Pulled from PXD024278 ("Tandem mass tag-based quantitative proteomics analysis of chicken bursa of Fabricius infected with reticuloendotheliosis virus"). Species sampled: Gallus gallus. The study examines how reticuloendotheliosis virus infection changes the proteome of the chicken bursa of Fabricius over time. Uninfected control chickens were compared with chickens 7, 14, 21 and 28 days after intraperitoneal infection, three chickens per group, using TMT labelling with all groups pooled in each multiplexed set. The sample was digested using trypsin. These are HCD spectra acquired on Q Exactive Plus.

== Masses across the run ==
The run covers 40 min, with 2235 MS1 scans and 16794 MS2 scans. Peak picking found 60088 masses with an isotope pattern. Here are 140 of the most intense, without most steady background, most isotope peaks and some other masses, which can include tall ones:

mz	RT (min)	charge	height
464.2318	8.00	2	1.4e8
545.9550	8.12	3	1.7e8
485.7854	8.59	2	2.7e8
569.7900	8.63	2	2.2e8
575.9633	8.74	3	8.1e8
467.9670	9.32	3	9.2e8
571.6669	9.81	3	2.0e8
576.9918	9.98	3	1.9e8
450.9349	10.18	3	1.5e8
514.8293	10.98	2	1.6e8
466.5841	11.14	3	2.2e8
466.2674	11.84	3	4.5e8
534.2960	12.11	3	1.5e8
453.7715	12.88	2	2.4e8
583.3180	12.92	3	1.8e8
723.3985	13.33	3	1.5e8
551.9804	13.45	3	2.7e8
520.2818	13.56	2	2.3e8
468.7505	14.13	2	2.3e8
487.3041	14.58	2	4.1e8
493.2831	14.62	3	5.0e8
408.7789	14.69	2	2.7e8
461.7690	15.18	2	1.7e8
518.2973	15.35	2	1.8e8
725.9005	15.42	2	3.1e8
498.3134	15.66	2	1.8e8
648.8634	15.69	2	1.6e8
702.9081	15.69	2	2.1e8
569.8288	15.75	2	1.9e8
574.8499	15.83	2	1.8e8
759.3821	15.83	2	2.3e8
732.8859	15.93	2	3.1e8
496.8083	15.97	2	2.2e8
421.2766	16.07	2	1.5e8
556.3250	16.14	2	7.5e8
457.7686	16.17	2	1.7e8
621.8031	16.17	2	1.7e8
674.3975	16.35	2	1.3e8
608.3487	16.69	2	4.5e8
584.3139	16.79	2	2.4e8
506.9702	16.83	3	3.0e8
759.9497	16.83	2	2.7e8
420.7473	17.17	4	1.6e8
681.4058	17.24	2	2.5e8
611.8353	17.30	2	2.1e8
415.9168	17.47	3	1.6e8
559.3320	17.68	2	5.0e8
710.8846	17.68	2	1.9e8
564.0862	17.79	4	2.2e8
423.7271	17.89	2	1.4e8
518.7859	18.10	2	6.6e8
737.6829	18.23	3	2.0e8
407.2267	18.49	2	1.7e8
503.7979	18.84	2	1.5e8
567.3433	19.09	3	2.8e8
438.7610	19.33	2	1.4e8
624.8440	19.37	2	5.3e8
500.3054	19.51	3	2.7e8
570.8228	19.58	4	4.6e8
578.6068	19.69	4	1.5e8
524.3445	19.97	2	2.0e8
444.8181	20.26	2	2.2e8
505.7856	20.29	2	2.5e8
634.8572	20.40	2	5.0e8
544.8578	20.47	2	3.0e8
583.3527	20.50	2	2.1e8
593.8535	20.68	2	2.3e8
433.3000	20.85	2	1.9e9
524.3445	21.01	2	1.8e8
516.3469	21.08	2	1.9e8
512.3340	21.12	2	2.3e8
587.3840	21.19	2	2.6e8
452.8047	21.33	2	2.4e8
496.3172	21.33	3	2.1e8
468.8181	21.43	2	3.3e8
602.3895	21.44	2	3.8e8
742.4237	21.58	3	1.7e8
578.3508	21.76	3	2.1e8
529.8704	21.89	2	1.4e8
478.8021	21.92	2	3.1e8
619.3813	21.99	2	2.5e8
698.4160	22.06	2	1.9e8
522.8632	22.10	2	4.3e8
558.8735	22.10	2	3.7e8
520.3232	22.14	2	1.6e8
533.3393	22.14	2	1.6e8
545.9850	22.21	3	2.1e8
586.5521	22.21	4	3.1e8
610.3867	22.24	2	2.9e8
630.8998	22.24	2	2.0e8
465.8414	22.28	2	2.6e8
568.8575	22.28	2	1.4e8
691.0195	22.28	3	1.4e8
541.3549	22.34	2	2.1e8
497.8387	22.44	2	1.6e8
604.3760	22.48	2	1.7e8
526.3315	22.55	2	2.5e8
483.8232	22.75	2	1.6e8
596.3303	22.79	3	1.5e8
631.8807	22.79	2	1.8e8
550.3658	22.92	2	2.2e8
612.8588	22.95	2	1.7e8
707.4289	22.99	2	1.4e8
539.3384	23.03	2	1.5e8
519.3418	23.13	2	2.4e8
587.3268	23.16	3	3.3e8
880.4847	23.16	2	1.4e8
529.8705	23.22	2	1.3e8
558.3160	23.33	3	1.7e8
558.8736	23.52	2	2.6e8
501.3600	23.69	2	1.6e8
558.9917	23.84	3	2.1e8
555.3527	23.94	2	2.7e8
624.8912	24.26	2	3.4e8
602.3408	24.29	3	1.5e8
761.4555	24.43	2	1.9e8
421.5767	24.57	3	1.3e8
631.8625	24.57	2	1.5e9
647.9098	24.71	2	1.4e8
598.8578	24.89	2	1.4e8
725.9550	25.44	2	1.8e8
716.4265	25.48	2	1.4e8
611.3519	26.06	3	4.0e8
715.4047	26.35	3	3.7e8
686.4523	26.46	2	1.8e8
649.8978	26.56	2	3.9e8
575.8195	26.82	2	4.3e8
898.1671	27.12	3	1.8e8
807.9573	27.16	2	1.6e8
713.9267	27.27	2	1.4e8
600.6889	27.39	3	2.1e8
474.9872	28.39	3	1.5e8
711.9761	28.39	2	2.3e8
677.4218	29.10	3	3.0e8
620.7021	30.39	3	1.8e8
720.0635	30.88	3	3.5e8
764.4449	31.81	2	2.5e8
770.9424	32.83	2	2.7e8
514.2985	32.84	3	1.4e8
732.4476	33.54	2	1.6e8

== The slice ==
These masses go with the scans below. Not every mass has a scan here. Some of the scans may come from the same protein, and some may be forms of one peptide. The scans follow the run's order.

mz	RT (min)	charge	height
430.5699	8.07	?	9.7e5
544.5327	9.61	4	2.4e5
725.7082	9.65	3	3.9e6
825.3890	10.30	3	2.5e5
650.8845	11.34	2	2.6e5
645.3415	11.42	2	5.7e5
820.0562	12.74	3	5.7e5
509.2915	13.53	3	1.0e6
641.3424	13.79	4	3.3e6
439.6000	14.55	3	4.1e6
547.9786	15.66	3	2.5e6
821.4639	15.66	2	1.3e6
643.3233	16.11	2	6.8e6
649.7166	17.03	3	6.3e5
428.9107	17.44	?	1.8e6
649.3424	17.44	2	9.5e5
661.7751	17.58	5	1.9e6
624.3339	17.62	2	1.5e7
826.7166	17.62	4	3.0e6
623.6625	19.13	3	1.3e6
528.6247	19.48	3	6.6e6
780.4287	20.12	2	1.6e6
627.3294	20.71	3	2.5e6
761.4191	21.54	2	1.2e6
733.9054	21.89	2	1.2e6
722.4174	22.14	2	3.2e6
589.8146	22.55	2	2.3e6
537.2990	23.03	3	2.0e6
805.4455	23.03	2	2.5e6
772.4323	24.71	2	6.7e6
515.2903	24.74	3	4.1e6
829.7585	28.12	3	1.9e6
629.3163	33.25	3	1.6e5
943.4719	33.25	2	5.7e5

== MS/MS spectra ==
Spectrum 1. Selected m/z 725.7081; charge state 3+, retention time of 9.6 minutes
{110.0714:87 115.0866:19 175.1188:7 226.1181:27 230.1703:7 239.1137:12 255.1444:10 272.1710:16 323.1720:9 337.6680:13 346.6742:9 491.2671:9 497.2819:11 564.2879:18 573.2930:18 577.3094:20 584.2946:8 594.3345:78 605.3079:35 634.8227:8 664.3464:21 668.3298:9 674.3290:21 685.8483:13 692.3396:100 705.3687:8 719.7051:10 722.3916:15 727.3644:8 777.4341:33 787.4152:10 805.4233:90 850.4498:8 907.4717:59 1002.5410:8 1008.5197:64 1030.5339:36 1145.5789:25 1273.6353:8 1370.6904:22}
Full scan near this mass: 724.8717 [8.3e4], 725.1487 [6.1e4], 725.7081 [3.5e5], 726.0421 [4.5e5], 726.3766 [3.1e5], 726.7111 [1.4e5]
Best candidate: (tmt)-SSSNSLPQHTGQQPPQPR
Probability correct: 99%
From: 3-phosphoinositide-dependent protein kinase 1 (PDPK1, A0A8V0Z6Y0)
Assigned peaks: 110.0714 -> imm(H), 175.1188 -> y(1)+, 226.1181 -> internal PQ, 230.1703 -> tag ion, 239.1137 -> internal HT, 255.1444 -> y(2)-NH3+, 272.1710 -> y(2)+, 323.1720 -> internal QPP, 491.2671 -> b(3)+, 497.2819 -> y(4)+, 564.2879 -> y(10)-H2O++, 573.2930 -> y(10)++, 577.3094 -> y(5)-NH3+, 584.2946 -> b(9)++, 594.3345 -> y(5)+, 605.3079 -> b(4)+, 634.8227 -> b(10)++, 664.3464 -> a(5)+, 674.3290 -> b(5)-H2O+, 685.8483 -> y(12)++, 692.3396 -> b(5)+, 705.3687 -> y(6)-NH3+, 719.7051 -> precursor-H2O+++, 722.3916 -> y(6)+, 727.3644 -> b(12)++, 777.4341 -> a(6)+, 787.4152 -> b(6)-H2O+, 805.4233 -> b(6)+, 850.4498 -> y(7)+, 907.4717 -> y(8)+, 1002.5410 -> a(8)+, 1008.5197 -> y(9)+, 1030.5339 -> b(8)+, 1145.5789 -> y(10)+, 1273.6353 -> y(11)+, 1370.6904 -> y(12)+

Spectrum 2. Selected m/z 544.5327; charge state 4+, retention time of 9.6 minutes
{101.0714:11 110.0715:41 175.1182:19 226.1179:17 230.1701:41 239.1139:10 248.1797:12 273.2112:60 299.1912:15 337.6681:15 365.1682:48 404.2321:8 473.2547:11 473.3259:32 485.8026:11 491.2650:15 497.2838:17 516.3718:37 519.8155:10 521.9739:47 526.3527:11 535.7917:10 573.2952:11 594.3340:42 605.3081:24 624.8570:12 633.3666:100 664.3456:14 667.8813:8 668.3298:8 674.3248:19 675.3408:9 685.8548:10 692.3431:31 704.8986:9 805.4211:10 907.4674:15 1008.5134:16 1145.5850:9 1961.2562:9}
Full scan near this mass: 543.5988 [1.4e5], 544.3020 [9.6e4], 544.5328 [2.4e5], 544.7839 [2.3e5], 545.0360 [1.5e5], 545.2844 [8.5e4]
Same neutral mass as scan 1, in a different charge state and at about the same time. The peaks in common include scan 1's y(1)+, y(4)+, y(5)+, y(8)+, y(9)+, y(10)+, y(10)++ and y(12)++.
Best candidate: (tmt)-SSSNSLPQHTGQQPPQPR
Probability correct: 99%
From: 3-phosphoinositide-dependent protein kinase 1 (PDPK1, A0A8V0Z6Y0)
Assigned peaks: 101.0714 -> imm(Q), 110.0715 -> imm(H), 175.1182 -> y(1)+, 230.1701 -> tag ion, 404.2321 -> b(2)+, 473.2547 -> b(3)-H2O+, 491.2650 -> b(3)+, 497.2838 -> y(4)+, 573.2952 -> y(10)++, 594.3340 -> y(5)+, 605.3081 -> b(4)+, 664.3456 -> a(5)+, 674.3248 -> b(5)-H2O+, 685.8548 -> y(12)++, 692.3431 -> b(5)+, 805.4211 -> b(6)+, 907.4674 -> y(8)+, 1008.5134 -> y(9)+, 1145.5850 -> y(10)+

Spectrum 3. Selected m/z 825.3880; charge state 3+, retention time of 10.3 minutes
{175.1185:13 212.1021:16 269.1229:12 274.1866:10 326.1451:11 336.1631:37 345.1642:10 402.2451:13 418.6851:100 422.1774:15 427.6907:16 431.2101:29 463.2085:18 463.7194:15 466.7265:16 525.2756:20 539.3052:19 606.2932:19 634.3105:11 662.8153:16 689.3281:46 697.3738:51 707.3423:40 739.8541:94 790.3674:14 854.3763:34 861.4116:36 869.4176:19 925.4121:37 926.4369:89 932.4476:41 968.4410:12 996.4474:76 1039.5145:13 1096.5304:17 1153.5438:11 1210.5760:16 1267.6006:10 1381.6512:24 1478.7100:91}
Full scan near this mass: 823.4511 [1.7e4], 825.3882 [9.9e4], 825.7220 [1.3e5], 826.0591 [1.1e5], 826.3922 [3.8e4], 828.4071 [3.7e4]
Best candidate: (tmt)-DSSSTM(ox)AAPGGGGGGLGGDSAHQVR
Probability correct: 99%
From: Protein kinase C (PRKCI, E1BWA3)
Assigned peaks: 175.1185 -> y(1)+, 212.1021 -> internal PGG, 269.1229 -> internal PGGG, 274.1866 -> y(2)+, 326.1451 -> internal PGGGG, 402.2451 -> y(3)+, 463.7194 -> y(9)++, 539.3052 -> y(4)+, 606.2932 -> b(4)+, 634.3105 -> y(14)++, 662.8153 -> y(15)++, 689.3281 -> b(5)-H2O+, 697.3738 -> y(6)+, 707.3423 -> b(5)+, 739.8541 -> y(17)++, 854.3763 -> b(6)+, 861.4116 -> b(7)-CH4SO+, 869.4176 -> y(8)+, 925.4121 -> b(7)+, 926.4369 -> y(9)+, 932.4476 -> b(8)-CH4SO+, 996.4474 -> b(8)+, 1039.5145 -> y(10)+, 1096.5304 -> y(11)+, 1210.5760 -> y(13)+, 1267.6006 -> y(14)+, 1381.6512 -> y(16)+, 1478.7100 -> y(17)+

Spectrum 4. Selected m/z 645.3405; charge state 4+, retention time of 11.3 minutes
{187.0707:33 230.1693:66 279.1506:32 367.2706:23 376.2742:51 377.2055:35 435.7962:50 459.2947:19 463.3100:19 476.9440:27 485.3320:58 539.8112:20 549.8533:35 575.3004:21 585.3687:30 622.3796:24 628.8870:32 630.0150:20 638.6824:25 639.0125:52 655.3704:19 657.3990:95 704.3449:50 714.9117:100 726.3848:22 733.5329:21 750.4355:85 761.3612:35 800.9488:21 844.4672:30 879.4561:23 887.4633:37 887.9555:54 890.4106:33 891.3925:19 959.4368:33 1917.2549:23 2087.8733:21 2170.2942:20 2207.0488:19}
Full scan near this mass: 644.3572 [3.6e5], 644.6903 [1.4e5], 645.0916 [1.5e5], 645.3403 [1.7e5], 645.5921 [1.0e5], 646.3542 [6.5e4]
Best candidate: (tmt)-M(ox)PTEGESTADGSAEVHK(tmt)K(tmt) selected as M+1
Probability correct: 99%
From: Treacle ribosome biogenesis factor 1 (TCOF1, A0A8V0YL15)
Assigned peaks: 187.0707 -> internal EG, 230.1693 -> tag ion, 367.2706 -> y(2)++, 376.2742 -> y(1)+, 377.2055 -> b(1)+, 435.7962 -> y(3)++, 476.9440 -> y(9)+++, 485.3320 -> y(4)++, 549.8533 -> y(5)++, 575.3004 -> b(3)+, 585.3687 -> y(6)++, 628.8870 -> y(7)++, 657.3990 -> y(8)++, 704.3449 -> b(4)+, 714.9117 -> y(9)++, 733.5329 -> y(2)+, 750.4355 -> y(10)++, 761.3612 -> b(5)+, 800.9488 -> y(11)++, 844.4672 -> y(12)++, 890.4106 -> b(6)+, 959.4368 -> b(7)-H2O+

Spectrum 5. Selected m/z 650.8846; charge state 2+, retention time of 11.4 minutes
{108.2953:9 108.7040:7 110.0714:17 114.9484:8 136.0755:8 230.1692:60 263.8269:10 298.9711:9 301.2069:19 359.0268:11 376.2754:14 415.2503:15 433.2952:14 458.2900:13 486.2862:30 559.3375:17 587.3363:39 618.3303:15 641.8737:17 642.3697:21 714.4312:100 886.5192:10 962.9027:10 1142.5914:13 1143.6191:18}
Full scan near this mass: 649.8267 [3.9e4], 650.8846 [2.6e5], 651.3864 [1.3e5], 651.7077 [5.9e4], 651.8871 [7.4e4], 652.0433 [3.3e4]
Best candidate: (tmt)-ANATPPSGK(tmt)
Probability correct: 99%
From: Treacle ribosome biogenesis factor 1 (TCOF1, A0A8V0YL15)
Assigned peaks: 230.1692 -> tag ion, 301.2069 -> b(1)+, 376.2754 -> y(1)+, 415.2503 -> b(2)+, 433.2952 -> y(2)+, 458.2900 -> a(3)+, 486.2862 -> b(3)+, 559.3375 -> a(4)+, 587.3363 -> b(4)+, 641.8737 -> precursor-H2O++, 642.3697 -> precursor-NH3++, 714.4312 -> y(5)+, 886.5192 -> y(7)+

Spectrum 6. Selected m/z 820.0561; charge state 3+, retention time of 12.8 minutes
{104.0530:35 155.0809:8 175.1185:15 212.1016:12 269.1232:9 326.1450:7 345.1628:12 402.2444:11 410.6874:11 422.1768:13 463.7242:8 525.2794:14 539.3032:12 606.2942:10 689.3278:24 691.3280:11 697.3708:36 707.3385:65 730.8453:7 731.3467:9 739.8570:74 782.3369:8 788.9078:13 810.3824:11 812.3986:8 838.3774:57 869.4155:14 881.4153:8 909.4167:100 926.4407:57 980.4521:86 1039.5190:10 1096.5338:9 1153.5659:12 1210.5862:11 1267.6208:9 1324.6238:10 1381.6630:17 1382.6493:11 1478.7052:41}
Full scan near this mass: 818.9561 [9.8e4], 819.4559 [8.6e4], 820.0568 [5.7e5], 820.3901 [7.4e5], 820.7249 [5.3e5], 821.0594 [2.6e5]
Against scan 3, this peptide measures about 16.00 Da lighter. Shared peaks include scan 3's y(9)+, y(9)++, y(10)+, y(13)+, y(14)+, y(16)+, y(17)+ and y(17)++. Shifted by that mass: scan 3's b(6)+ to 838.3774, b(7)+ to 909.4167, b(8)+ to 980.4521.
Best candidate: (tmt)-DSSSTMAAPGGGGGGLGGDSAHQVR
Probability correct: 99%
From: Protein kinase C (PRKCI, E1BWA3)
Assigned peaks: 104.0530 -> imm(M), 155.0809 -> internal PG, 175.1185 -> y(1)+, 212.1016 -> internal PGG, 269.1232 -> internal PGGG, 326.1450 -> internal PGGGG, 402.2444 -> y(3)+, 463.7242 -> y(9)++, 539.3032 -> y(4)+, 606.2942 -> b(4)+, 689.3278 -> b(5)-H2O+, 691.3280 -> y(16)++, 697.3708 -> y(6)+, 707.3385 -> b(5)+, 730.8453 -> y(17)-H2O++, 731.3467 -> y(17)-NH3++, 739.8570 -> y(17)++, 810.3824 -> a(6)+, 812.3986 -> y(7)+, 838.3774 -> b(6)+, 869.4155 -> y(8)+, 881.4153 -> a(7)+, 909.4167 -> b(7)+, 926.4407 -> y(9)+, 980.4521 -> b(8)+, 1039.5190 -> y(10)+, 1153.5659 -> y(12)+, 1210.5862 -> y(13)+, 1267.6208 -> y(14)+, 1324.6238 -> y(15)+, 1381.6630 -> y(16)+, 1478.7052 -> y(17)+

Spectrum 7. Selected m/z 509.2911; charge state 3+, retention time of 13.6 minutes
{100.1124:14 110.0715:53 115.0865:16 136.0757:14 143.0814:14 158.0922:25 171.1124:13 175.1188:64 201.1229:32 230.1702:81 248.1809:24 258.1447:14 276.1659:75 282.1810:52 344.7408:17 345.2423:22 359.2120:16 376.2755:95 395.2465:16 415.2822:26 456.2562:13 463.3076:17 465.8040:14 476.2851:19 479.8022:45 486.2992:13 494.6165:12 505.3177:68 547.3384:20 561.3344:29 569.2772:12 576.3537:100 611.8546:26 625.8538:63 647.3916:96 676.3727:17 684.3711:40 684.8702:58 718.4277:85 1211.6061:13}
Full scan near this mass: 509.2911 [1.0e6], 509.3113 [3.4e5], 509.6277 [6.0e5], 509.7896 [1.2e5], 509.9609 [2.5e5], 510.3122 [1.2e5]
Best candidate: (tmt)-K(tmt)LEEYETR
Probability correct: 99%
From: DAB2 interacting protein (DAB2IP, A0A8V1A5A8)
Assigned peaks: 136.0757 -> imm(Y), 158.0922 -> y(1)-NH3+, 175.1188 -> y(1)+, 230.1702 -> tag ion, 276.1659 -> y(2)+, 415.2822 -> b(3)++, 479.8022 -> b(4)++, 561.3344 -> b(5)++, 625.8538 -> b(6)++, 676.3727 -> b(7)++

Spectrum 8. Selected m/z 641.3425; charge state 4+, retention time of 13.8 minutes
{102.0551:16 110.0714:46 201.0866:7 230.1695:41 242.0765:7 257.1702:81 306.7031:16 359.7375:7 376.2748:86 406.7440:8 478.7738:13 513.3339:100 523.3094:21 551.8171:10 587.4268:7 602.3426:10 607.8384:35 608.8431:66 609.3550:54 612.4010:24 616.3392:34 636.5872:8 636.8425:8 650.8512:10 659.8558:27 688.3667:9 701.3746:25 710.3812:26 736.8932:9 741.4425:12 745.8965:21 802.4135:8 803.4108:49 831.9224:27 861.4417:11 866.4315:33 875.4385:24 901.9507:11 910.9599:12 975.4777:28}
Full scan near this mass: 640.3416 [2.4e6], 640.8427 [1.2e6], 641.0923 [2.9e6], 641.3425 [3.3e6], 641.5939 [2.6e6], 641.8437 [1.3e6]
Best candidate: (tmt)-K(tmt)MPTEGESTADGSAEVHK(tmt) selected as M+1
Probability correct: 99%
From: Treacle ribosome biogenesis factor 1 (TCOF1, A0A8V0YL15)
Assigned peaks: 102.0551 -> imm(E), 110.0714 -> imm(H), 201.0866 -> internal AE, 230.1695 -> tag ion, 257.1702 -> y(2)++, 306.7031 -> y(3)++, 359.7375 -> b(2)++, 376.2748 -> y(1)+, 406.7440 -> y(5)++, 478.7738 -> y(7)++, 513.3339 -> y(2)+, 523.3094 -> b(5)++, 551.8171 -> b(6)++, 587.4268 -> b(1)+, 612.4010 -> y(3)+, 616.3392 -> b(7)++, 636.5872 -> precursor-H2O++++, 636.8425 -> precursor-H2O++++ iso1, 650.8512 -> b(8)-H2O++, 659.8558 -> b(8)++, 701.3746 -> b(9)-H2O++, 710.3812 -> b(9)++, 736.8932 -> b(10)-H2O++, 741.4425 -> y(4)+, 745.8965 -> b(10)++, 803.4108 -> b(11)++, 831.9224 -> b(12)++, 866.4315 -> b(13)-H2O++, 875.4385 -> b(13)++, 901.9507 -> b(14)-H2O++, 910.9599 -> b(14)++, 975.4777 -> b(15)++

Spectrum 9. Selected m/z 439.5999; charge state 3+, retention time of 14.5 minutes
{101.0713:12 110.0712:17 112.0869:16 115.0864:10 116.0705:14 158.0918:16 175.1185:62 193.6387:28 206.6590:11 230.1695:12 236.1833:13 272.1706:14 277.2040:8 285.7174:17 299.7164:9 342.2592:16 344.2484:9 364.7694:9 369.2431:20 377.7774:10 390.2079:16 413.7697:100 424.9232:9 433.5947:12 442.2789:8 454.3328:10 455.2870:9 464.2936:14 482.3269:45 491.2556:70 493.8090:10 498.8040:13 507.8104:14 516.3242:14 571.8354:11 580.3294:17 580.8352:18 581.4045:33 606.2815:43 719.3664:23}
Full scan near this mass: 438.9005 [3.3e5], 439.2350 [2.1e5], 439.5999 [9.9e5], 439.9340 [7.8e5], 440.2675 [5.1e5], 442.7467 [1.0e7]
Best candidate: (tmt)-RLVLDTSQR
Probability correct: 99%
From: Acylamino-acid-releasing enzyme (APEH, A0A8V1A3L3)
Assigned peaks: 101.0713 -> imm(Q), 112.0869 -> imm(R-NH3), 158.0918 -> y(1)-NH3+, 175.1185 -> y(1)+, 193.6387 -> b(1)++, 230.1695 -> tag ion, 299.7164 -> b(3)++, 390.2079 -> y(3)+, 413.7697 -> b(5)++, 433.5947 -> precursor-H2O+++, 455.2870 -> b(6)-H2O++, 464.2936 -> b(6)++, 482.3269 -> b(2)-NH3+, 491.2556 -> y(4)+, 498.8040 -> b(7)-H2O++, 507.8104 -> b(7)++, 571.8354 -> b(8)++, 606.2815 -> y(5)+, 719.3664 -> y(6)+

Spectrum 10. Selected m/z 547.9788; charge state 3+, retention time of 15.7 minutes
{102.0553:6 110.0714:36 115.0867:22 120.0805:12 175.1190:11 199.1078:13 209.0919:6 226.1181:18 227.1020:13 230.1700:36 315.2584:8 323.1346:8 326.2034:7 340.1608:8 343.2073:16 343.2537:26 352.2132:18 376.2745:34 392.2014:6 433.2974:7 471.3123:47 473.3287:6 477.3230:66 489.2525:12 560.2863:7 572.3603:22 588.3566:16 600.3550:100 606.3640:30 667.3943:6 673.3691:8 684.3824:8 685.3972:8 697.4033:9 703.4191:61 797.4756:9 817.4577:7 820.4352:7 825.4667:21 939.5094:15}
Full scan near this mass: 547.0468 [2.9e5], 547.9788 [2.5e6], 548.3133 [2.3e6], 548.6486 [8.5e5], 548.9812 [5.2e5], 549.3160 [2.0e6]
Best candidate: (tmt)-LQEPQNPETK(tmt)
Probability correct: 99%
From: 28S rRNA (uridine-N(3))-methyltransferase (SPOUT1, A0A1L1RXE7)
Assigned peaks: 102.0553 -> imm(E), 199.1078 -> internal EP-CO, 209.0919 -> internal EP-H2O, 226.1181 -> internal PQ, 227.1020 -> internal EP, 230.1700 -> tag ion, 315.2584 -> a(1)+, 340.1608 -> internal PQN, 343.2073 -> y(4)-H2O++, 343.2537 -> b(1)+, 352.2132 -> y(4)++, 376.2745 -> y(1)+, 471.3123 -> b(2)+, 477.3230 -> y(2)+, 572.3603 -> a(3)+, 588.3566 -> y(3)-H2O+, 600.3550 -> b(3)+, 606.3640 -> y(3)+, 697.4033 -> b(4)+, 703.4191 -> y(4)+, 797.4756 -> a(5)+, 817.4577 -> y(5)+, 825.4667 -> b(5)+, 939.5094 -> b(6)+

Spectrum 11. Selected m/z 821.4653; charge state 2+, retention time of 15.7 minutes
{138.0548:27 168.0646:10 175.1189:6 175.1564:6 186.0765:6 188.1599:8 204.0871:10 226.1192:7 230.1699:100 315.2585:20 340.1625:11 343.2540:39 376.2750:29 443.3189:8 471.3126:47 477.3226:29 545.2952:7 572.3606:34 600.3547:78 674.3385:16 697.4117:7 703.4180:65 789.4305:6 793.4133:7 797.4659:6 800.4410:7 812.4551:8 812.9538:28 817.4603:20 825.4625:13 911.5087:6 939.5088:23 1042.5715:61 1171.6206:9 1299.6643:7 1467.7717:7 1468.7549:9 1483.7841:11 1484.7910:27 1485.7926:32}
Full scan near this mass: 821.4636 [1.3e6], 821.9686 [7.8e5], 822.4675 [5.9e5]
Same neutral mass as scan 10, at another charge and at about the same time. Recurring here: that scan's b(3)+, b(4)+, b(5)+, b(6)+, y(1)+, y(2)+, y(4)+ and y(5)+.
Best candidate: (tmt)-LQEPQNPETK(tmt)
Probability correct: 99%
From: 28S rRNA (uridine-N(3))-methyltransferase (SPOUT1, A0A1L1RXE7)
Assigned peaks: 226.1192 -> internal PQ, 230.1699 -> tag ion, 315.2585 -> a(1)+, 340.1625 -> internal PQN, 343.2540 -> b(1)+, 376.2750 -> y(1)+, 443.3189 -> a(2)+, 471.3126 -> b(2)+, 477.3226 -> y(2)+, 572.3606 -> a(3)+, 600.3547 -> b(3)+, 697.4117 -> b(4)+, 703.4180 -> y(4)+, 797.4659 -> a(5)+, 800.4410 -> y(5)-NH3+, 812.4551 -> precursor-H2O++, 812.9538 -> precursor-NH3++, 817.4603 -> y(5)+, 825.4625 -> b(5)+, 911.5087 -> a(6)+, 939.5088 -> b(6)+, 1042.5715 -> y(7)+, 1171.6206 -> y(8)+, 1299.6643 -> y(9)+

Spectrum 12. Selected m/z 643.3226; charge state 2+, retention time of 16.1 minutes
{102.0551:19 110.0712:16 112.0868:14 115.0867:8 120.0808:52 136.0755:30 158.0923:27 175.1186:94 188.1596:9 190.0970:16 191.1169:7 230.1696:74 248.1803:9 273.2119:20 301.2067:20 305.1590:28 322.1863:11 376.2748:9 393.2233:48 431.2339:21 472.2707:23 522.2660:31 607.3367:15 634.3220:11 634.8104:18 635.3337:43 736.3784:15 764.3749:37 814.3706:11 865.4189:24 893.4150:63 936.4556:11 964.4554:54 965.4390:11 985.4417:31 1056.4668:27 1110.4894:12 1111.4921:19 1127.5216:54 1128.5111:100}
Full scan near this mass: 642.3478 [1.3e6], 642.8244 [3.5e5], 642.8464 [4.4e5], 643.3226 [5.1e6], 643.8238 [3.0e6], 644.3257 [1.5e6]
Best candidate: (tmt)-AGNYEEAFR
Probability correct: 99%
From: a variant or close relative of vesicle-fusing ATPase (VPS4A, A0A8V0XWR3)
Assigned peaks: 102.0551 -> imm(E), 112.0868 -> imm(R-NH3), 120.0808 -> imm(F), 136.0755 -> imm(Y), 158.0923 -> y(1)-NH3+, 175.1186 -> y(1)+, 230.1696 -> tag ion, 273.2119 -> a(1)+, 301.2067 -> b(1)+, 305.1590 -> y(2)-NH3+, 322.1863 -> y(2)+, 393.2233 -> y(3)+, 472.2707 -> b(3)+, 522.2660 -> y(4)+, 607.3367 -> a(4)+, 634.3220 -> precursor-H2O++, 634.8104 -> precursor-NH3++, 635.3337 -> b(4)+, 736.3784 -> a(5)+, 764.3749 -> b(5)+, 814.3706 -> y(6)+, 865.4189 -> a(6)+, 893.4150 -> b(6)+, 936.4556 -> a(7)+, 964.4554 -> b(7)+, 985.4417 -> y(8)+

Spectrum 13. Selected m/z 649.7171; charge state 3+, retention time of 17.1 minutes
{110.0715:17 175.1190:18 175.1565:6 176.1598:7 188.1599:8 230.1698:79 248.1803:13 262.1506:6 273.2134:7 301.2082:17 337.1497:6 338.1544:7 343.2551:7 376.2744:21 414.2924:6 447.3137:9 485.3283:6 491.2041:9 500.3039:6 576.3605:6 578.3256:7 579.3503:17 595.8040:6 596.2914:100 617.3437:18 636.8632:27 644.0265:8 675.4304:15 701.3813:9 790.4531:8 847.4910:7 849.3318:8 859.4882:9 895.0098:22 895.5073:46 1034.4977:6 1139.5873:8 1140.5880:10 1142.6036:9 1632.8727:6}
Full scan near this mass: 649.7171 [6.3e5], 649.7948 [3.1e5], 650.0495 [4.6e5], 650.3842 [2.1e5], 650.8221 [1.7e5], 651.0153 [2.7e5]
Best candidate: (tmt)-ALAAK(tmt)EN(deam)DVEAK(tmt)
Probability correct: 95%
From: Treacle ribosome biogenesis factor 1 (TCOF1, A0A8V0YL15)
Assigned peaks: 230.1698 -> tag ion, 273.2134 -> a(1)+, 301.2082 -> b(1)+, 376.2744 -> y(1)+, 414.2924 -> b(2)+, 447.3137 -> y(2)+, 485.3283 -> b(3)+, 576.3605 -> y(3)+, 579.3503 -> b(7)++, 636.8632 -> b(8)++, 675.4304 -> y(4)+, 790.4531 -> y(5)+

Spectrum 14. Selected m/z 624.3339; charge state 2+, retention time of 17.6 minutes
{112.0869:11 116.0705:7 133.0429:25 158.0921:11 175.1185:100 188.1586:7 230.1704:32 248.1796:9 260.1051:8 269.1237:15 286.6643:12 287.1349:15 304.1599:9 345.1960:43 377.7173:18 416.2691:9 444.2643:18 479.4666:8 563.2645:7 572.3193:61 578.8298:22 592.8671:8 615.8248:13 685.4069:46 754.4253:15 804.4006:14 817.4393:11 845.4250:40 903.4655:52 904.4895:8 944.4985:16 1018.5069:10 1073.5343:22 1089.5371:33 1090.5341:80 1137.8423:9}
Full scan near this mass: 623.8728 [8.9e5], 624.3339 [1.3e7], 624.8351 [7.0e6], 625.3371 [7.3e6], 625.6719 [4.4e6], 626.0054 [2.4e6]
Best candidate: (tmt)-DVQLC(cam)VER
Probability correct: 99%
From: Acylamino-acid-releasing enzyme (APEH, A0A8V1A3L3)
Assigned peaks: 112.0869 -> imm(R-NH3), 133.0429 -> imm(C(cam)), 158.0921 -> y(1)-NH3+, 175.1185 -> y(1)+, 230.1704 -> tag ion, 260.1051 -> internal C(cam)V, 287.1349 -> y(2)-NH3+, 304.1599 -> y(2)+, 345.1960 -> b(1)+, 416.2691 -> a(2)+, 444.2643 -> b(2)+, 563.2645 -> y(4)+, 572.3193 -> b(3)+, 615.8248 -> precursor-NH3++, 685.4069 -> b(4)+, 804.4006 -> y(6)+, 817.4393 -> a(5)+, 845.4250 -> b(5)+, 903.4655 -> y(7)+, 944.4985 -> b(6)+, 1073.5343 -> b(7)+

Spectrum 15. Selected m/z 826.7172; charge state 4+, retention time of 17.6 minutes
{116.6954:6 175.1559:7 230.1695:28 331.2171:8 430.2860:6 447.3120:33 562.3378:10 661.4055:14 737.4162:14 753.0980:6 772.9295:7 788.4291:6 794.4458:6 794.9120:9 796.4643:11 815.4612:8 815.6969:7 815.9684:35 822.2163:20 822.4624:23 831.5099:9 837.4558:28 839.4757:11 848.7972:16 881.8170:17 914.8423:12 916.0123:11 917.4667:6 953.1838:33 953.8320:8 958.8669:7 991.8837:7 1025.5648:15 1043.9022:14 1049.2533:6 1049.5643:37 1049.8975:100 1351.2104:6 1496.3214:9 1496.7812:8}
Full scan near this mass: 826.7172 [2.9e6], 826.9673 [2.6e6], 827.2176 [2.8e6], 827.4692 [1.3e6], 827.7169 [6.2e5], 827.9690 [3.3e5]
Best candidate: (tmt)-TVTQEEAQK(tmt)AEPEK(tmt)SEAVVDAK(tmt)
Probability correct: 99%
From: Brain acid soluble protein 1 homolog (BASP1, P23614)
Assigned peaks: 230.1695 -> tag ion, 331.2171 -> b(1)+, 430.2860 -> b(2)+, 447.3120 -> y(2)+, 562.3378 -> y(3)+, 661.4055 -> y(4)+, 737.4162 -> b(9)++, 753.0980 -> b(14)+++, 772.9295 -> b(10)++, 788.4291 -> b(5)+, 796.4643 -> y(16)+++, 815.9684 -> y(11)++, 822.2163 -> precursor-H2O++++, 822.4624 -> precursor-NH3++++, 831.5099 -> y(6)+, 837.4558 -> b(11)++, 839.4757 -> y(17)+++, 848.7972 -> b(17)+++, 881.8170 -> b(18)+++, 914.8423 -> b(19)+++, 916.0123 -> y(13)++, 917.4667 -> b(6)+, 953.1838 -> b(20)+++, 958.8669 -> y(20)+++, 991.8837 -> y(21)+++

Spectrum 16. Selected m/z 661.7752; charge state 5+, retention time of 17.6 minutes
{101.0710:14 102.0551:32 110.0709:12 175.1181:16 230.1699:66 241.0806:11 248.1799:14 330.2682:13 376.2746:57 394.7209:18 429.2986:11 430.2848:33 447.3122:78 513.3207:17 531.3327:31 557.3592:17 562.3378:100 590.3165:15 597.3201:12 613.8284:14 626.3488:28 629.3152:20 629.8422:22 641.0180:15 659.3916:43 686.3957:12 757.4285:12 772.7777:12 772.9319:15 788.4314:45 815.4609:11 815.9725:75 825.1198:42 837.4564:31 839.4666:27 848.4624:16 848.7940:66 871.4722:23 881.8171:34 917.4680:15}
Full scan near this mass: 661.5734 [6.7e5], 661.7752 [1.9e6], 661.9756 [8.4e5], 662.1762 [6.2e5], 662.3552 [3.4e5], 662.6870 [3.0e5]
Best candidate: (tmt)-TVTQEEAQK(tmt)AEPEK(tmt)SEAVVDAK(tmt) selected as M+1
Probability correct: 99%
From: Brain acid soluble protein 1 homolog (BASP1, P23614)
Assigned peaks: 101.0710 -> imm(Q), 102.0551 -> imm(E), 230.1699 -> tag ion, 376.2746 -> y(1)+, 429.2986 -> y(2)-H2O+, 430.2848 -> b(2)+, 447.3122 -> y(2)+, 513.3207 -> b(3)-H2O+, 531.3327 -> b(3)+, 557.3592 -> internal AQK(tmt), 562.3378 -> y(3)+, 659.3916 -> b(4)+, 772.7777 -> y(15)+++, 772.9319 -> b(10)++, 788.4314 -> b(5)+, 815.9725 -> y(11)++, 825.1198 -> b(16)+++, 837.4564 -> b(11)++, 839.4666 -> y(17)+++, 848.7940 -> b(17)+++, 871.4722 -> internal PEK(tmt)SEA, 881.8171 -> b(18)+++, 917.4680 -> b(6)+

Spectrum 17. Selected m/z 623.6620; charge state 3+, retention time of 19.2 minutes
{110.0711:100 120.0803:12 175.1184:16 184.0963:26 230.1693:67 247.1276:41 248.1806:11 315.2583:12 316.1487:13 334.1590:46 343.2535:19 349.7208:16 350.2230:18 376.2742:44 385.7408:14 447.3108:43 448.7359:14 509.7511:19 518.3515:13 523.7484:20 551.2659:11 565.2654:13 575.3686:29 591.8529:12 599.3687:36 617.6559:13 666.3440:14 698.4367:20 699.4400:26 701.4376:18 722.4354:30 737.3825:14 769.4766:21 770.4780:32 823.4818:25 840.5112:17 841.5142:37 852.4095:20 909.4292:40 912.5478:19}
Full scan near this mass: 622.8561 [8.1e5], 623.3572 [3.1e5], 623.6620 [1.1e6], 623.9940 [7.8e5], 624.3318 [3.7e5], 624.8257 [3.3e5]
Best candidate: (tmt)-LYC(cam)AN(deam)GHTFQAK(tmt)
Probability correct: 99%
From: Protein kinase C (PRKCI, E1BWA3)
Assigned peaks: 110.0711 -> imm(H), 120.0803 -> imm(F), 230.1693 -> tag ion, 315.2583 -> a(1)+, 343.2535 -> b(1)+, 376.2742 -> y(1)+, 447.3108 -> y(2)+, 523.7484 -> b(7)++, 565.2654 -> b(8)-H2O++, 575.3686 -> y(3)+, 617.6559 -> precursor-H2O+++, 666.3440 -> b(3)+, 722.4354 -> y(4)+, 737.3825 -> b(4)+, 823.4818 -> y(5)+, 852.4095 -> b(5)+, 909.4292 -> b(6)+

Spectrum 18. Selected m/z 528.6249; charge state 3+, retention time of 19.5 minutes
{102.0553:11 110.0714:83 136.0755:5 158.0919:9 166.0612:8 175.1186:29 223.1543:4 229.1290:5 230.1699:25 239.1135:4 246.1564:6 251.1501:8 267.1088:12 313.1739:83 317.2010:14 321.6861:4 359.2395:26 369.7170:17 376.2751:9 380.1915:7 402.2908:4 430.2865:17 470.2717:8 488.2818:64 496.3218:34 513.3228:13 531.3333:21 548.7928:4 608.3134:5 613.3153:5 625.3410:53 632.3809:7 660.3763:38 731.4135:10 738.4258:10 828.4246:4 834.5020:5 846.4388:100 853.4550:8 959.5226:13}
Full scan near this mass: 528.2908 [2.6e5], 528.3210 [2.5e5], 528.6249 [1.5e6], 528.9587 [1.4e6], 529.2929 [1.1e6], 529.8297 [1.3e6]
Best candidate: (tmt)-SLTEADIHELAR
Probability correct: 99%
From: vesicle-fusing ATPase (VPS4A, A0A8V0XWR3)
Assigned peaks: 102.0553 -> imm(E), 110.0714 -> imm(H), 158.0919 -> y(1)-NH3+, 175.1186 -> y(1)+, 223.1543 -> internal IH-CO, 229.1290 -> y(2)-NH3+, 230.1699 -> tag ion, 239.1135 -> internal HE-CO, 246.1564 -> y(2)+, 251.1501 -> internal IH, 267.1088 -> internal HE, 313.1739 -> y(5)++, 317.2010 -> b(1)+, 359.2395 -> y(3)+, 369.7170 -> y(6)++, 380.1915 -> internal IHE, 402.2908 -> a(2)+, 430.2865 -> b(2)+, 470.2717 -> y(4)-H2O+, 488.2818 -> y(4)+, 513.3228 -> b(3)-H2O+, 531.3333 -> b(3)+, 548.7928 -> b(8)++, 608.3134 -> y(5)-NH3+, 613.3153 -> b(9)++, 625.3410 -> y(5)+, 632.3809 -> a(4)+, 660.3763 -> b(4)+, 731.4135 -> b(5)+, 738.4258 -> y(6)+, 828.4246 -> b(6)-H2O+, 846.4388 -> b(6)+, 853.4550 -> y(7)+, 959.5226 -> b(7)+

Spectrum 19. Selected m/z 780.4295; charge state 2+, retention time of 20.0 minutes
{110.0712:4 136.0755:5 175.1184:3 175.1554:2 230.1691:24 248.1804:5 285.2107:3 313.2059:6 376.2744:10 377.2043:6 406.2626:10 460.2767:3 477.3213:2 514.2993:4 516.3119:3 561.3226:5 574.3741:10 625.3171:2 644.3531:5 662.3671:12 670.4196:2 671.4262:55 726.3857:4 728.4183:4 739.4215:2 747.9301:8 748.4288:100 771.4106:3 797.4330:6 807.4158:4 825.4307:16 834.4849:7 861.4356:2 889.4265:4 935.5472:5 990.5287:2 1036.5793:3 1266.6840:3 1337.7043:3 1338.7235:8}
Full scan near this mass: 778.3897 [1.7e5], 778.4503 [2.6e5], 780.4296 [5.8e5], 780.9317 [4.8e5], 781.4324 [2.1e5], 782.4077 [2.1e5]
Best candidate: (tmt)-M(ox)FTTYPPTK(tmt)
Probability correct: 99%
From: Hemoglobin subunit alpha-A (HBAA, P01994) (or a close relative)
Assigned peaks: 136.0755 -> imm(Y), 230.1691 -> tag ion, 376.2744 -> y(1)+, 377.2043 -> b(1)+, 460.2767 -> b(2)-CH4SO+, 477.3213 -> y(2)+, 561.3226 -> b(3)-CH4SO+, 574.3741 -> y(3)+, 625.3171 -> b(3)+, 662.3671 -> b(4)-CH4SO+, 671.4262 -> y(4)+, 748.4288 -> precursor-CH4SO++, 825.4307 -> b(5)-CH4SO+, 834.4849 -> y(5)+, 861.4356 -> a(5)+, 889.4265 -> b(5)+, 935.5472 -> y(6)+, 1036.5793 -> y(7)+

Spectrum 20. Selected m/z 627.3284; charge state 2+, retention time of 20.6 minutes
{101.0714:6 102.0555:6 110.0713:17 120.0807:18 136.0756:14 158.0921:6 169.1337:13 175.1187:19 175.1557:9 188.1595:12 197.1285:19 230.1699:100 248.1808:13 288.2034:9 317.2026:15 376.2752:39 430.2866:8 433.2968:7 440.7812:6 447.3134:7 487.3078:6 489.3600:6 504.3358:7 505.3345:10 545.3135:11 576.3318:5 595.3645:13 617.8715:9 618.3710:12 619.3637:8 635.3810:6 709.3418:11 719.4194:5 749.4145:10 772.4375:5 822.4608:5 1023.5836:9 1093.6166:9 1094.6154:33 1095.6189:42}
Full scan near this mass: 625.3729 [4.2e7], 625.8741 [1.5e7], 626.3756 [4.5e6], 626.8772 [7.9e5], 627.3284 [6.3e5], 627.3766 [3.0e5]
Best candidate: (tmt)-VTDINFC(cam)R
Probability correct: 65%
From: SPG11 vesicle trafficking associated, spatacsin (SPG11, A0A8V0Z1S5), if the peptide is right
Assigned peaks: 120.0807 -> imm(F), 158.0921 -> y(1)-NH3+, 175.1187 -> y(1)+, 230.1699 -> tag ion, 430.2866 -> b(2)+, 545.3135 -> b(3)+, 709.3418 -> y(5)+, 772.4375 -> b(5)+

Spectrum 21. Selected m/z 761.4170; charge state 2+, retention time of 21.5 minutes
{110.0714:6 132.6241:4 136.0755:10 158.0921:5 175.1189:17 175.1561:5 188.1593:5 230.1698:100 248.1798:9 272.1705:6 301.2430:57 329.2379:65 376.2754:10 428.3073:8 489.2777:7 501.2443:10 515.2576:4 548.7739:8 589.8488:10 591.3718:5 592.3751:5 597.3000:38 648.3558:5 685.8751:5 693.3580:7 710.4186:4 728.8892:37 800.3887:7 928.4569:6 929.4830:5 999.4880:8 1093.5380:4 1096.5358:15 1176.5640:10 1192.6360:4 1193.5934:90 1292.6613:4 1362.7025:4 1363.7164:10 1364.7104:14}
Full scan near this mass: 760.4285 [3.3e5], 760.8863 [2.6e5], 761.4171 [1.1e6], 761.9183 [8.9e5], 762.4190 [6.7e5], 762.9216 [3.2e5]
Best candidate: (tmt)-VPPAQGLEYYR
Probability correct: 99%
From: Acylamino-acid-releasing enzyme (APEH, A0A8V1A3L3)
Assigned peaks: 136.0755 -> imm(Y), 158.0921 -> y(1)-NH3+, 175.1189 -> y(1)+, 230.1698 -> tag ion, 301.2430 -> a(1)+, 329.2379 -> b(1)+, 501.2443 -> y(3)+, 548.7739 -> y(9)++, 597.3000 -> y(10)++, 800.3887 -> y(6)+, 928.4569 -> y(7)+, 999.4880 -> y(8)+, 1096.5358 -> y(9)+, 1176.5640 -> y(10)-NH3+, 1193.5934 -> y(10)+

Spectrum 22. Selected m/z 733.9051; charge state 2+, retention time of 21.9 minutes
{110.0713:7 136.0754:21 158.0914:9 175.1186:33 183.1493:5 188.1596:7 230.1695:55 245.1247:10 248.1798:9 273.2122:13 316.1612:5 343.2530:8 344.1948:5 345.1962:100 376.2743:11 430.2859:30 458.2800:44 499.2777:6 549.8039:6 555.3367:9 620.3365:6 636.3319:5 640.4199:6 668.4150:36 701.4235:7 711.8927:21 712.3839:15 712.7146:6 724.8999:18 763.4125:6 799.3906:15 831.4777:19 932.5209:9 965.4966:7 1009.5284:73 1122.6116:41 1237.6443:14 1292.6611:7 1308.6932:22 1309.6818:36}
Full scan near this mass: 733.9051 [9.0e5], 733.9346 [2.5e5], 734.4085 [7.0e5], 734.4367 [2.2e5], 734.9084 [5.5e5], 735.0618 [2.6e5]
Best candidate: (tmt)-DLPIYTTTASR
Probability correct: 99%
From: Palmitoyltransferase (ZDHHC20, A0A8V0XNT3)
Assigned peaks: 136.0754 -> imm(Y), 158.0914 -> y(1)-NH3+, 175.1186 -> y(1)+, 230.1695 -> tag ion, 245.1247 -> y(2)-NH3+, 316.1612 -> y(3)-NH3+, 345.1962 -> b(1)+, 430.2859 -> a(2)+, 458.2800 -> b(2)+, 555.3367 -> b(3)+, 636.3319 -> y(6)+, 640.4199 -> a(4)+, 668.4150 -> b(4)+, 724.8999 -> precursor-H2O++, 799.3906 -> y(7)+, 831.4777 -> b(5)+, 932.5209 -> b(6)+, 1009.5284 -> y(9)+, 1122.6116 -> y(10)+

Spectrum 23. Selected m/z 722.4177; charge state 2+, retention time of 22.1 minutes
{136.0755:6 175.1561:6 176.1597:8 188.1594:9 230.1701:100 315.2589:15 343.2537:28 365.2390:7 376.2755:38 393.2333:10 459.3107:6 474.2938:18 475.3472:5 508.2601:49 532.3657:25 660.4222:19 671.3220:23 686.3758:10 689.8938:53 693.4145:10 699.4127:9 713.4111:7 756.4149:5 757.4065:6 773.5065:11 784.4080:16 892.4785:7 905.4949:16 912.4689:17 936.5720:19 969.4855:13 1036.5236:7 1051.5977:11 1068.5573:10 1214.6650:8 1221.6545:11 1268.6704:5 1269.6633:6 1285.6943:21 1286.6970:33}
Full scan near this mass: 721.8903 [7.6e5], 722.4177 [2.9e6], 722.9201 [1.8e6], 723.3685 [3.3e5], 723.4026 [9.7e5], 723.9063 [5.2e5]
Best candidate: (tmt)-YN(deam)YIQGVK(tmt)
Probability correct: 99%
From: Cytosolic non-specific dipeptidase (RCJMB04_4l9, Q5ZLV5)
Assigned peaks: 136.0755 -> imm(Y), 230.1701 -> tag ion, 365.2390 -> a(1)+, 376.2755 -> y(1)+, 393.2333 -> b(1)+, 475.3472 -> y(2)+, 508.2601 -> b(2)+, 532.3657 -> y(3)+, 660.4222 -> y(4)+, 671.3220 -> b(3)+, 713.4111 -> precursor-H2O++, 756.4149 -> a(4)+, 773.5065 -> y(5)+, 784.4080 -> b(4)+, 912.4689 -> b(5)+, 936.5720 -> y(6)+, 969.4855 -> b(6)+, 1051.5977 -> y(7)+, 1068.5573 -> b(7)+

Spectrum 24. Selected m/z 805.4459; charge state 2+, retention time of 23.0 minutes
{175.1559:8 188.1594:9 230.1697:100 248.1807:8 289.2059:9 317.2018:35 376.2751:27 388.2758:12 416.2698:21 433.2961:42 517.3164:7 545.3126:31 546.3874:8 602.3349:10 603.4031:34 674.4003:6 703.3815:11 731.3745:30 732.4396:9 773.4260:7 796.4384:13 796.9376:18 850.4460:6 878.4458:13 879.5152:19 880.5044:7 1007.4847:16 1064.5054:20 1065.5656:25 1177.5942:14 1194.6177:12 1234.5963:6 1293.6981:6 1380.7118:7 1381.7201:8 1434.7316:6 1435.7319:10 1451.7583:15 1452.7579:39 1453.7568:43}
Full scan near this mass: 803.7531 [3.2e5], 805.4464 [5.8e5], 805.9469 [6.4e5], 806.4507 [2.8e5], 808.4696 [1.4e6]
Best candidate: (tmt)-SVEGEFEGIGK(tmt)
Probability correct: 99%
From: 28S rRNA (uridine-N(3))-methyltransferase (SPOUT1, A0A1L1RXE7)
Assigned peaks: 230.1697 -> tag ion, 289.2059 -> a(1)+, 317.2018 -> b(1)+, 376.2751 -> y(1)+, 388.2758 -> a(2)+, 416.2698 -> b(2)+, 433.2961 -> y(2)+, 517.3164 -> a(3)+, 545.3126 -> b(3)+, 546.3874 -> y(3)+, 602.3349 -> b(4)+, 603.4031 -> y(4)+, 703.3815 -> a(5)+, 731.3745 -> b(5)+, 732.4396 -> y(5)+, 796.4384 -> precursor-H2O++, 796.9376 -> precursor-NH3++, 850.4460 -> a(6)+, 878.4458 -> b(6)+, 879.5152 -> y(6)+, 1007.4847 -> b(7)+, 1064.5054 -> b(8)+, 1065.5656 -> y(8)+, 1177.5942 -> b(9)+, 1194.6177 -> y(9)+, 1234.5963 -> b(10)+, 1293.6981 -> y(10)+

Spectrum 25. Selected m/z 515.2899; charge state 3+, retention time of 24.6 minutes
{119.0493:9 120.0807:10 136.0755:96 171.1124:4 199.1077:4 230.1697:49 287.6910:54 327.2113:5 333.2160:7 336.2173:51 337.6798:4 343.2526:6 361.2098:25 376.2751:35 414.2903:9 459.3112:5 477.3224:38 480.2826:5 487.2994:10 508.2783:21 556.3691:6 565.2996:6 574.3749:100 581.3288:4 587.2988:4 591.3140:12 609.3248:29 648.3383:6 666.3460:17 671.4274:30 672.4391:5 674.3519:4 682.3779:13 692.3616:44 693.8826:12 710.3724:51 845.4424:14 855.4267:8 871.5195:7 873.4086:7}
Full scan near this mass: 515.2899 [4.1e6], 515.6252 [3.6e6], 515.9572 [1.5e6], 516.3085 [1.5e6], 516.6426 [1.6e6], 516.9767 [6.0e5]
Relative to scan 19, the neutral mass is about 16.00 Da lighter. The peaks in common include that scan's y(1)+, y(2)+, y(3)+ and y(4)+. Shifted by that mass: scan 19's b(1)+ to 361.2098, b(3)+ to 609.3248.
Best candidate: (tmt)-MFTTYPPTK(tmt)
Probability correct: 99%
From: Hemoglobin subunit alpha-A (HBAA, P01994) (or a close relative)
Assigned peaks: 120.0807 -> imm(F), 136.0755 -> imm(Y), 171.1124 -> internal PT-CO, 199.1077 -> internal PT, 230.1697 -> tag ion, 287.6910 -> y(3)++, 327.2113 -> y(4)-H2O++, 333.2160 -> a(1)+, 336.2173 -> y(4)++, 361.2098 -> b(1)+, 376.2751 -> y(1)+, 459.3112 -> y(2)-H2O+, 477.3224 -> y(2)+, 480.2826 -> a(2)+, 508.2783 -> b(2)+, 556.3691 -> y(3)-H2O+, 574.3749 -> y(3)+, 581.3288 -> a(3)+, 591.3140 -> b(3)-H2O+, 609.3248 -> b(3)+, 671.4274 -> y(4)+, 682.3779 -> a(4)+, 692.3616 -> b(4)-H2O+, 710.3724 -> b(4)+, 855.4267 -> b(5)-H2O+

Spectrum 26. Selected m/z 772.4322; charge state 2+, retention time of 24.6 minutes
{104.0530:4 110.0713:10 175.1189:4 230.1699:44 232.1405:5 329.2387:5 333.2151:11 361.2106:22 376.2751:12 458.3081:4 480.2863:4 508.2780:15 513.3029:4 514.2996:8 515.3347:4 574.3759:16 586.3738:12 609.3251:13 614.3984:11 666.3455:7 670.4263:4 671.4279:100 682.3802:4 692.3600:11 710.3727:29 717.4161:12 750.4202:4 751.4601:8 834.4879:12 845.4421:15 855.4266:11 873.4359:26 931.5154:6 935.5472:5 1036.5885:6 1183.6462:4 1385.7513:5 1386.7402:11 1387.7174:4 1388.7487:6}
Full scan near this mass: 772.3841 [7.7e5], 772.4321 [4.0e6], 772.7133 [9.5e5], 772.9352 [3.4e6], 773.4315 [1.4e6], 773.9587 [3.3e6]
The same neutral mass as scan 25, at another charge and at about the same time. Shared peaks include scan 25's b(1)+, b(2)+, b(3)+, b(4)+, y(1)+, y(3)+ and y(4)+.
Best candidate: (tmt)-MFTTYPPTK(tmt)
Probability correct: 99%
From: Hemoglobin subunit alpha-A (HBAA, P01994) (or a close relative)
Assigned peaks: 104.0530 -> imm(M), 230.1699 -> tag ion, 333.2151 -> a(1)+, 361.2106 -> b(1)+, 376.2751 -> y(1)+, 480.2863 -> a(2)+, 508.2780 -> b(2)+, 574.3759 -> y(3)+, 609.3251 -> b(3)+, 671.4279 -> y(4)+, 682.3802 -> a(4)+, 692.3600 -> b(4)-H2O+, 710.3727 -> b(4)+, 834.4879 -> y(5)+, 845.4421 -> a(5)+, 855.4266 -> b(5)-H2O+, 873.4359 -> b(5)+, 1036.5885 -> y(7)+, 1183.6462 -> y(8)+

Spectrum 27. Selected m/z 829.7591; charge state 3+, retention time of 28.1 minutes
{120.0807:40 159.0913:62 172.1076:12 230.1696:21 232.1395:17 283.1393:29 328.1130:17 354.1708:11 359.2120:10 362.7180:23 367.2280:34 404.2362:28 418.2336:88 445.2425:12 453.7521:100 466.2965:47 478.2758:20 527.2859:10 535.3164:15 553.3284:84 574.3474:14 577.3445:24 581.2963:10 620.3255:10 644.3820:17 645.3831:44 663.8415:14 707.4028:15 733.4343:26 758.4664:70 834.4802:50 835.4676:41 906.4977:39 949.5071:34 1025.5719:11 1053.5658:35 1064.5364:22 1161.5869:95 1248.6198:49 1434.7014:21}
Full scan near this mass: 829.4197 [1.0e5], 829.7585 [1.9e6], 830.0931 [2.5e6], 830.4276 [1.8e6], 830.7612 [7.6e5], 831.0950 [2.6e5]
Best candidate: (tmt)-HVSPGQAFWSPDDTGVVFVGR
Probability correct: 99%
From: Acylamino-acid-releasing enzyme (APEH, A0A8V1A3L3)
Assigned peaks: 120.0807 -> imm(F), 159.0913 -> imm(W), 230.1696 -> tag ion, 232.1395 -> y(2)+, 283.1393 -> internal PGQ, 328.1130 -> internal PDD, 367.2280 -> b(1)+, 418.2336 -> b(6)++, 445.2425 -> b(7)-NH3++, 453.7521 -> b(7)++, 466.2965 -> b(2)+, 478.2758 -> y(4)+, 527.2859 -> b(8)++, 535.3164 -> b(3)-H2O+, 553.3284 -> b(3)+, 577.3445 -> y(5)+, 581.2963 -> y(11)++, 620.3255 -> b(9)++, 663.8415 -> b(10)++, 707.4028 -> b(5)+, 733.4343 -> y(7)+, 834.4802 -> y(8)+, 835.4676 -> b(6)+, 906.4977 -> b(7)+, 949.5071 -> y(9)+, 1025.5719 -> a(8)+, 1053.5658 -> b(8)+, 1064.5364 -> y(10)+, 1161.5869 -> y(11)+, 1248.6198 -> y(12)+, 1434.7014 -> y(13)+

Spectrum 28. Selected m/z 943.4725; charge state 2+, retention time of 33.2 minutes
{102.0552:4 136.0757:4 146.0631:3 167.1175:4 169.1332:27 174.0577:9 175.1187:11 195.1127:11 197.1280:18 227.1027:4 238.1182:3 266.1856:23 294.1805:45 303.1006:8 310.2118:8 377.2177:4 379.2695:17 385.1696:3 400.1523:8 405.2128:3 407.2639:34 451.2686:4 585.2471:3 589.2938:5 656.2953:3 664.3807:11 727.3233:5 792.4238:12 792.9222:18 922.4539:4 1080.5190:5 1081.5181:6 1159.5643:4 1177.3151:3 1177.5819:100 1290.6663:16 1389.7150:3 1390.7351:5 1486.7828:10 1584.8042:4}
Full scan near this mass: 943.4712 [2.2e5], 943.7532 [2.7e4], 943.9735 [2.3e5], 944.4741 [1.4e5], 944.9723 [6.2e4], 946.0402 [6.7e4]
Best candidate: (ac)-MEPPVLPSAEEAAALYR
Probability correct: 99%
From: Acylamino-acid-releasing enzyme (APEH, A0A8V1A3L3)
Assigned peaks: 102.0552 -> imm(E), 136.0757 -> imm(Y), 146.0631 -> a(1)+, 167.1175 -> internal PP-CO, 169.1332 -> internal PV-CO, 174.0577 -> b(1)+, 175.1187 -> y(1)+, 195.1127 -> internal PP, 197.1280 -> internal PV, 227.1027 -> internal EP, 294.1805 -> internal PPV, 303.1006 -> b(2)+, 310.2118 -> internal PVL, 385.1696 -> internal PSAE, 400.1523 -> b(3)+, 407.2639 -> internal PPVL, 451.2686 -> y(3)+, 585.2471 -> internal PSAEEA, 589.2938 -> y(11)++, 664.3807 -> y(6)+, 792.4238 -> y(15)++, 792.9222 -> y(15)++ iso1, 922.4539 -> y(8)+, 1080.5190 -> y(10)+, 1081.5181 -> y(10)+ iso1, 1159.5643 -> y(11)-H2O+, 1177.5819 -> y(11)+, 1290.6663 -> y(12)+, 1486.7828 -> y(14)+

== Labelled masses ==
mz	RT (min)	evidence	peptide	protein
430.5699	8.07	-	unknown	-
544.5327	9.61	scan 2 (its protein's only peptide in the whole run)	(tmt)-SSSNSLPQHTGQQPPQPR	PDPK1 (rests on one peptide)
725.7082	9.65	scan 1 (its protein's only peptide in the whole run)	(tmt)-SSSNSLPQHTGQQPPQPR	PDPK1 (rests on one peptide)
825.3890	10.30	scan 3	(tmt)-DSSSTM(ox)AAPGGGGGGLGGDSAHQVR	PRKCI
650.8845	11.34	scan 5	(tmt)-ANATPPSGK(tmt)	TCOF1
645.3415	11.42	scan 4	(tmt)-M(ox)PTEGESTADGSAEVHK(tmt)K(tmt) selected as M+1	TCOF1
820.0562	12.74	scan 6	(tmt)-DSSSTMAAPGGGGGGLGGDSAHQVR	PRKCI
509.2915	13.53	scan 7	(tmt)-K(tmt)LEEYETR	DAB2IP
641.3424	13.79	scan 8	(tmt)-K(tmt)MPTEGESTADGSAEVHK(tmt) selected as M+1	TCOF1
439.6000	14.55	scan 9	(tmt)-RLVLDTSQR	APEH
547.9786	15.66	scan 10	(tmt)-LQEPQNPETK(tmt)	SPOUT1
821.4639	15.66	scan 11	(tmt)-LQEPQNPETK(tmt)	SPOUT1
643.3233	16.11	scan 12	(tmt)-AGNYEEAFR	a variant or close relative of VPS4A
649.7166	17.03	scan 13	(tmt)-ALAAK(tmt)EN(deam)DVEAK(tmt)	TCOF1
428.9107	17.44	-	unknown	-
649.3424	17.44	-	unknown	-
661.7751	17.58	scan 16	(tmt)-TVTQEEAQK(tmt)AEPEK(tmt)SEAVVDAK(tmt) selected as M+1	BASP1
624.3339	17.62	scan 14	(tmt)-DVQLC(cam)VER	APEH
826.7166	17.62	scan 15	(tmt)-TVTQEEAQK(tmt)AEPEK(tmt)SEAVVDAK(tmt)	BASP1
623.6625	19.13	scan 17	(tmt)-LYC(cam)AN(deam)GHTFQAK(tmt)	PRKCI
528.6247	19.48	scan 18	(tmt)-SLTEADIHELAR	VPS4A
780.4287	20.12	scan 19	(tmt)-M(ox)FTTYPPTK(tmt)	HBAA (or a close relative)
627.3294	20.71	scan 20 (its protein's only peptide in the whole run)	(tmt)-VTDINFC(cam)R (uncertain)	SPG11, if the peptide is right (rests on one peptide)
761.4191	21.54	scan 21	(tmt)-VPPAQGLEYYR	APEH
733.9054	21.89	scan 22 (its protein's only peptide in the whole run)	(tmt)-DLPIYTTTASR	ZDHHC20 (rests on one peptide)
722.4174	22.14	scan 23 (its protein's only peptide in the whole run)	(tmt)-YN(deam)YIQGVK(tmt)	Cytosolic non-specific dipeptidase (Q5ZLV5) (rests on one peptide)
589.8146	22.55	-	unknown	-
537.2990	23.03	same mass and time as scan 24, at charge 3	(tmt)-SVEGEFEGIGK(tmt)	SPOUT1
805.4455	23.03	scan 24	(tmt)-SVEGEFEGIGK(tmt)	SPOUT1
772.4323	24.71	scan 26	(tmt)-MFTTYPPTK(tmt)	HBAA (or a close relative)
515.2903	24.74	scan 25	(tmt)-MFTTYPPTK(tmt)	HBAA (or a close relative)
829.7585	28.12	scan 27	(tmt)-HVSPGQAFWSPDDTGVVFVGR	APEH
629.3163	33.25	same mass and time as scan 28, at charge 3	(ac)-MEPPVLPSAEEAAALYR	APEH
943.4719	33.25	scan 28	(ac)-MEPPVLPSAEEAAALYR	APEH

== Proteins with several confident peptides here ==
- Scans 3, 6 and 17: 2 peptides of Protein kinase C (PRKCI, E1BWA3). These scans cover residues 6-30 and 138-149 of its 599 residues.
- Scans 4, 5, 8 and 13: 4 peptides of Treacle ribosome biogenesis factor 1 (TCOF1, A0A8V0YL15). These scans cover residues 650-658, 911-922 and 1074-1092 of its 1106 residues.
- Scans 9, 14, 21, 27 and 28: 5 peptides of Acylamino-acid-releasing enzyme (APEH, A0A8V1A3L3). These scans cover residues 1-17, 245-265, 385-393, 572-579 and 688-698 of its 742 residues.
- Scans 10, 11 and 24: 2 peptides of 28S rRNA (uridine-N(3))-methyltransferase (SPOUT1, A0A1L1RXE7). These scans cover residues 216-226 and 323-332 of its 470 residues.
- Scans 12 and 18: 2 peptides of vesicle-fusing ATPase (VPS4A, A0A8V0XWR3) or of its close relatives.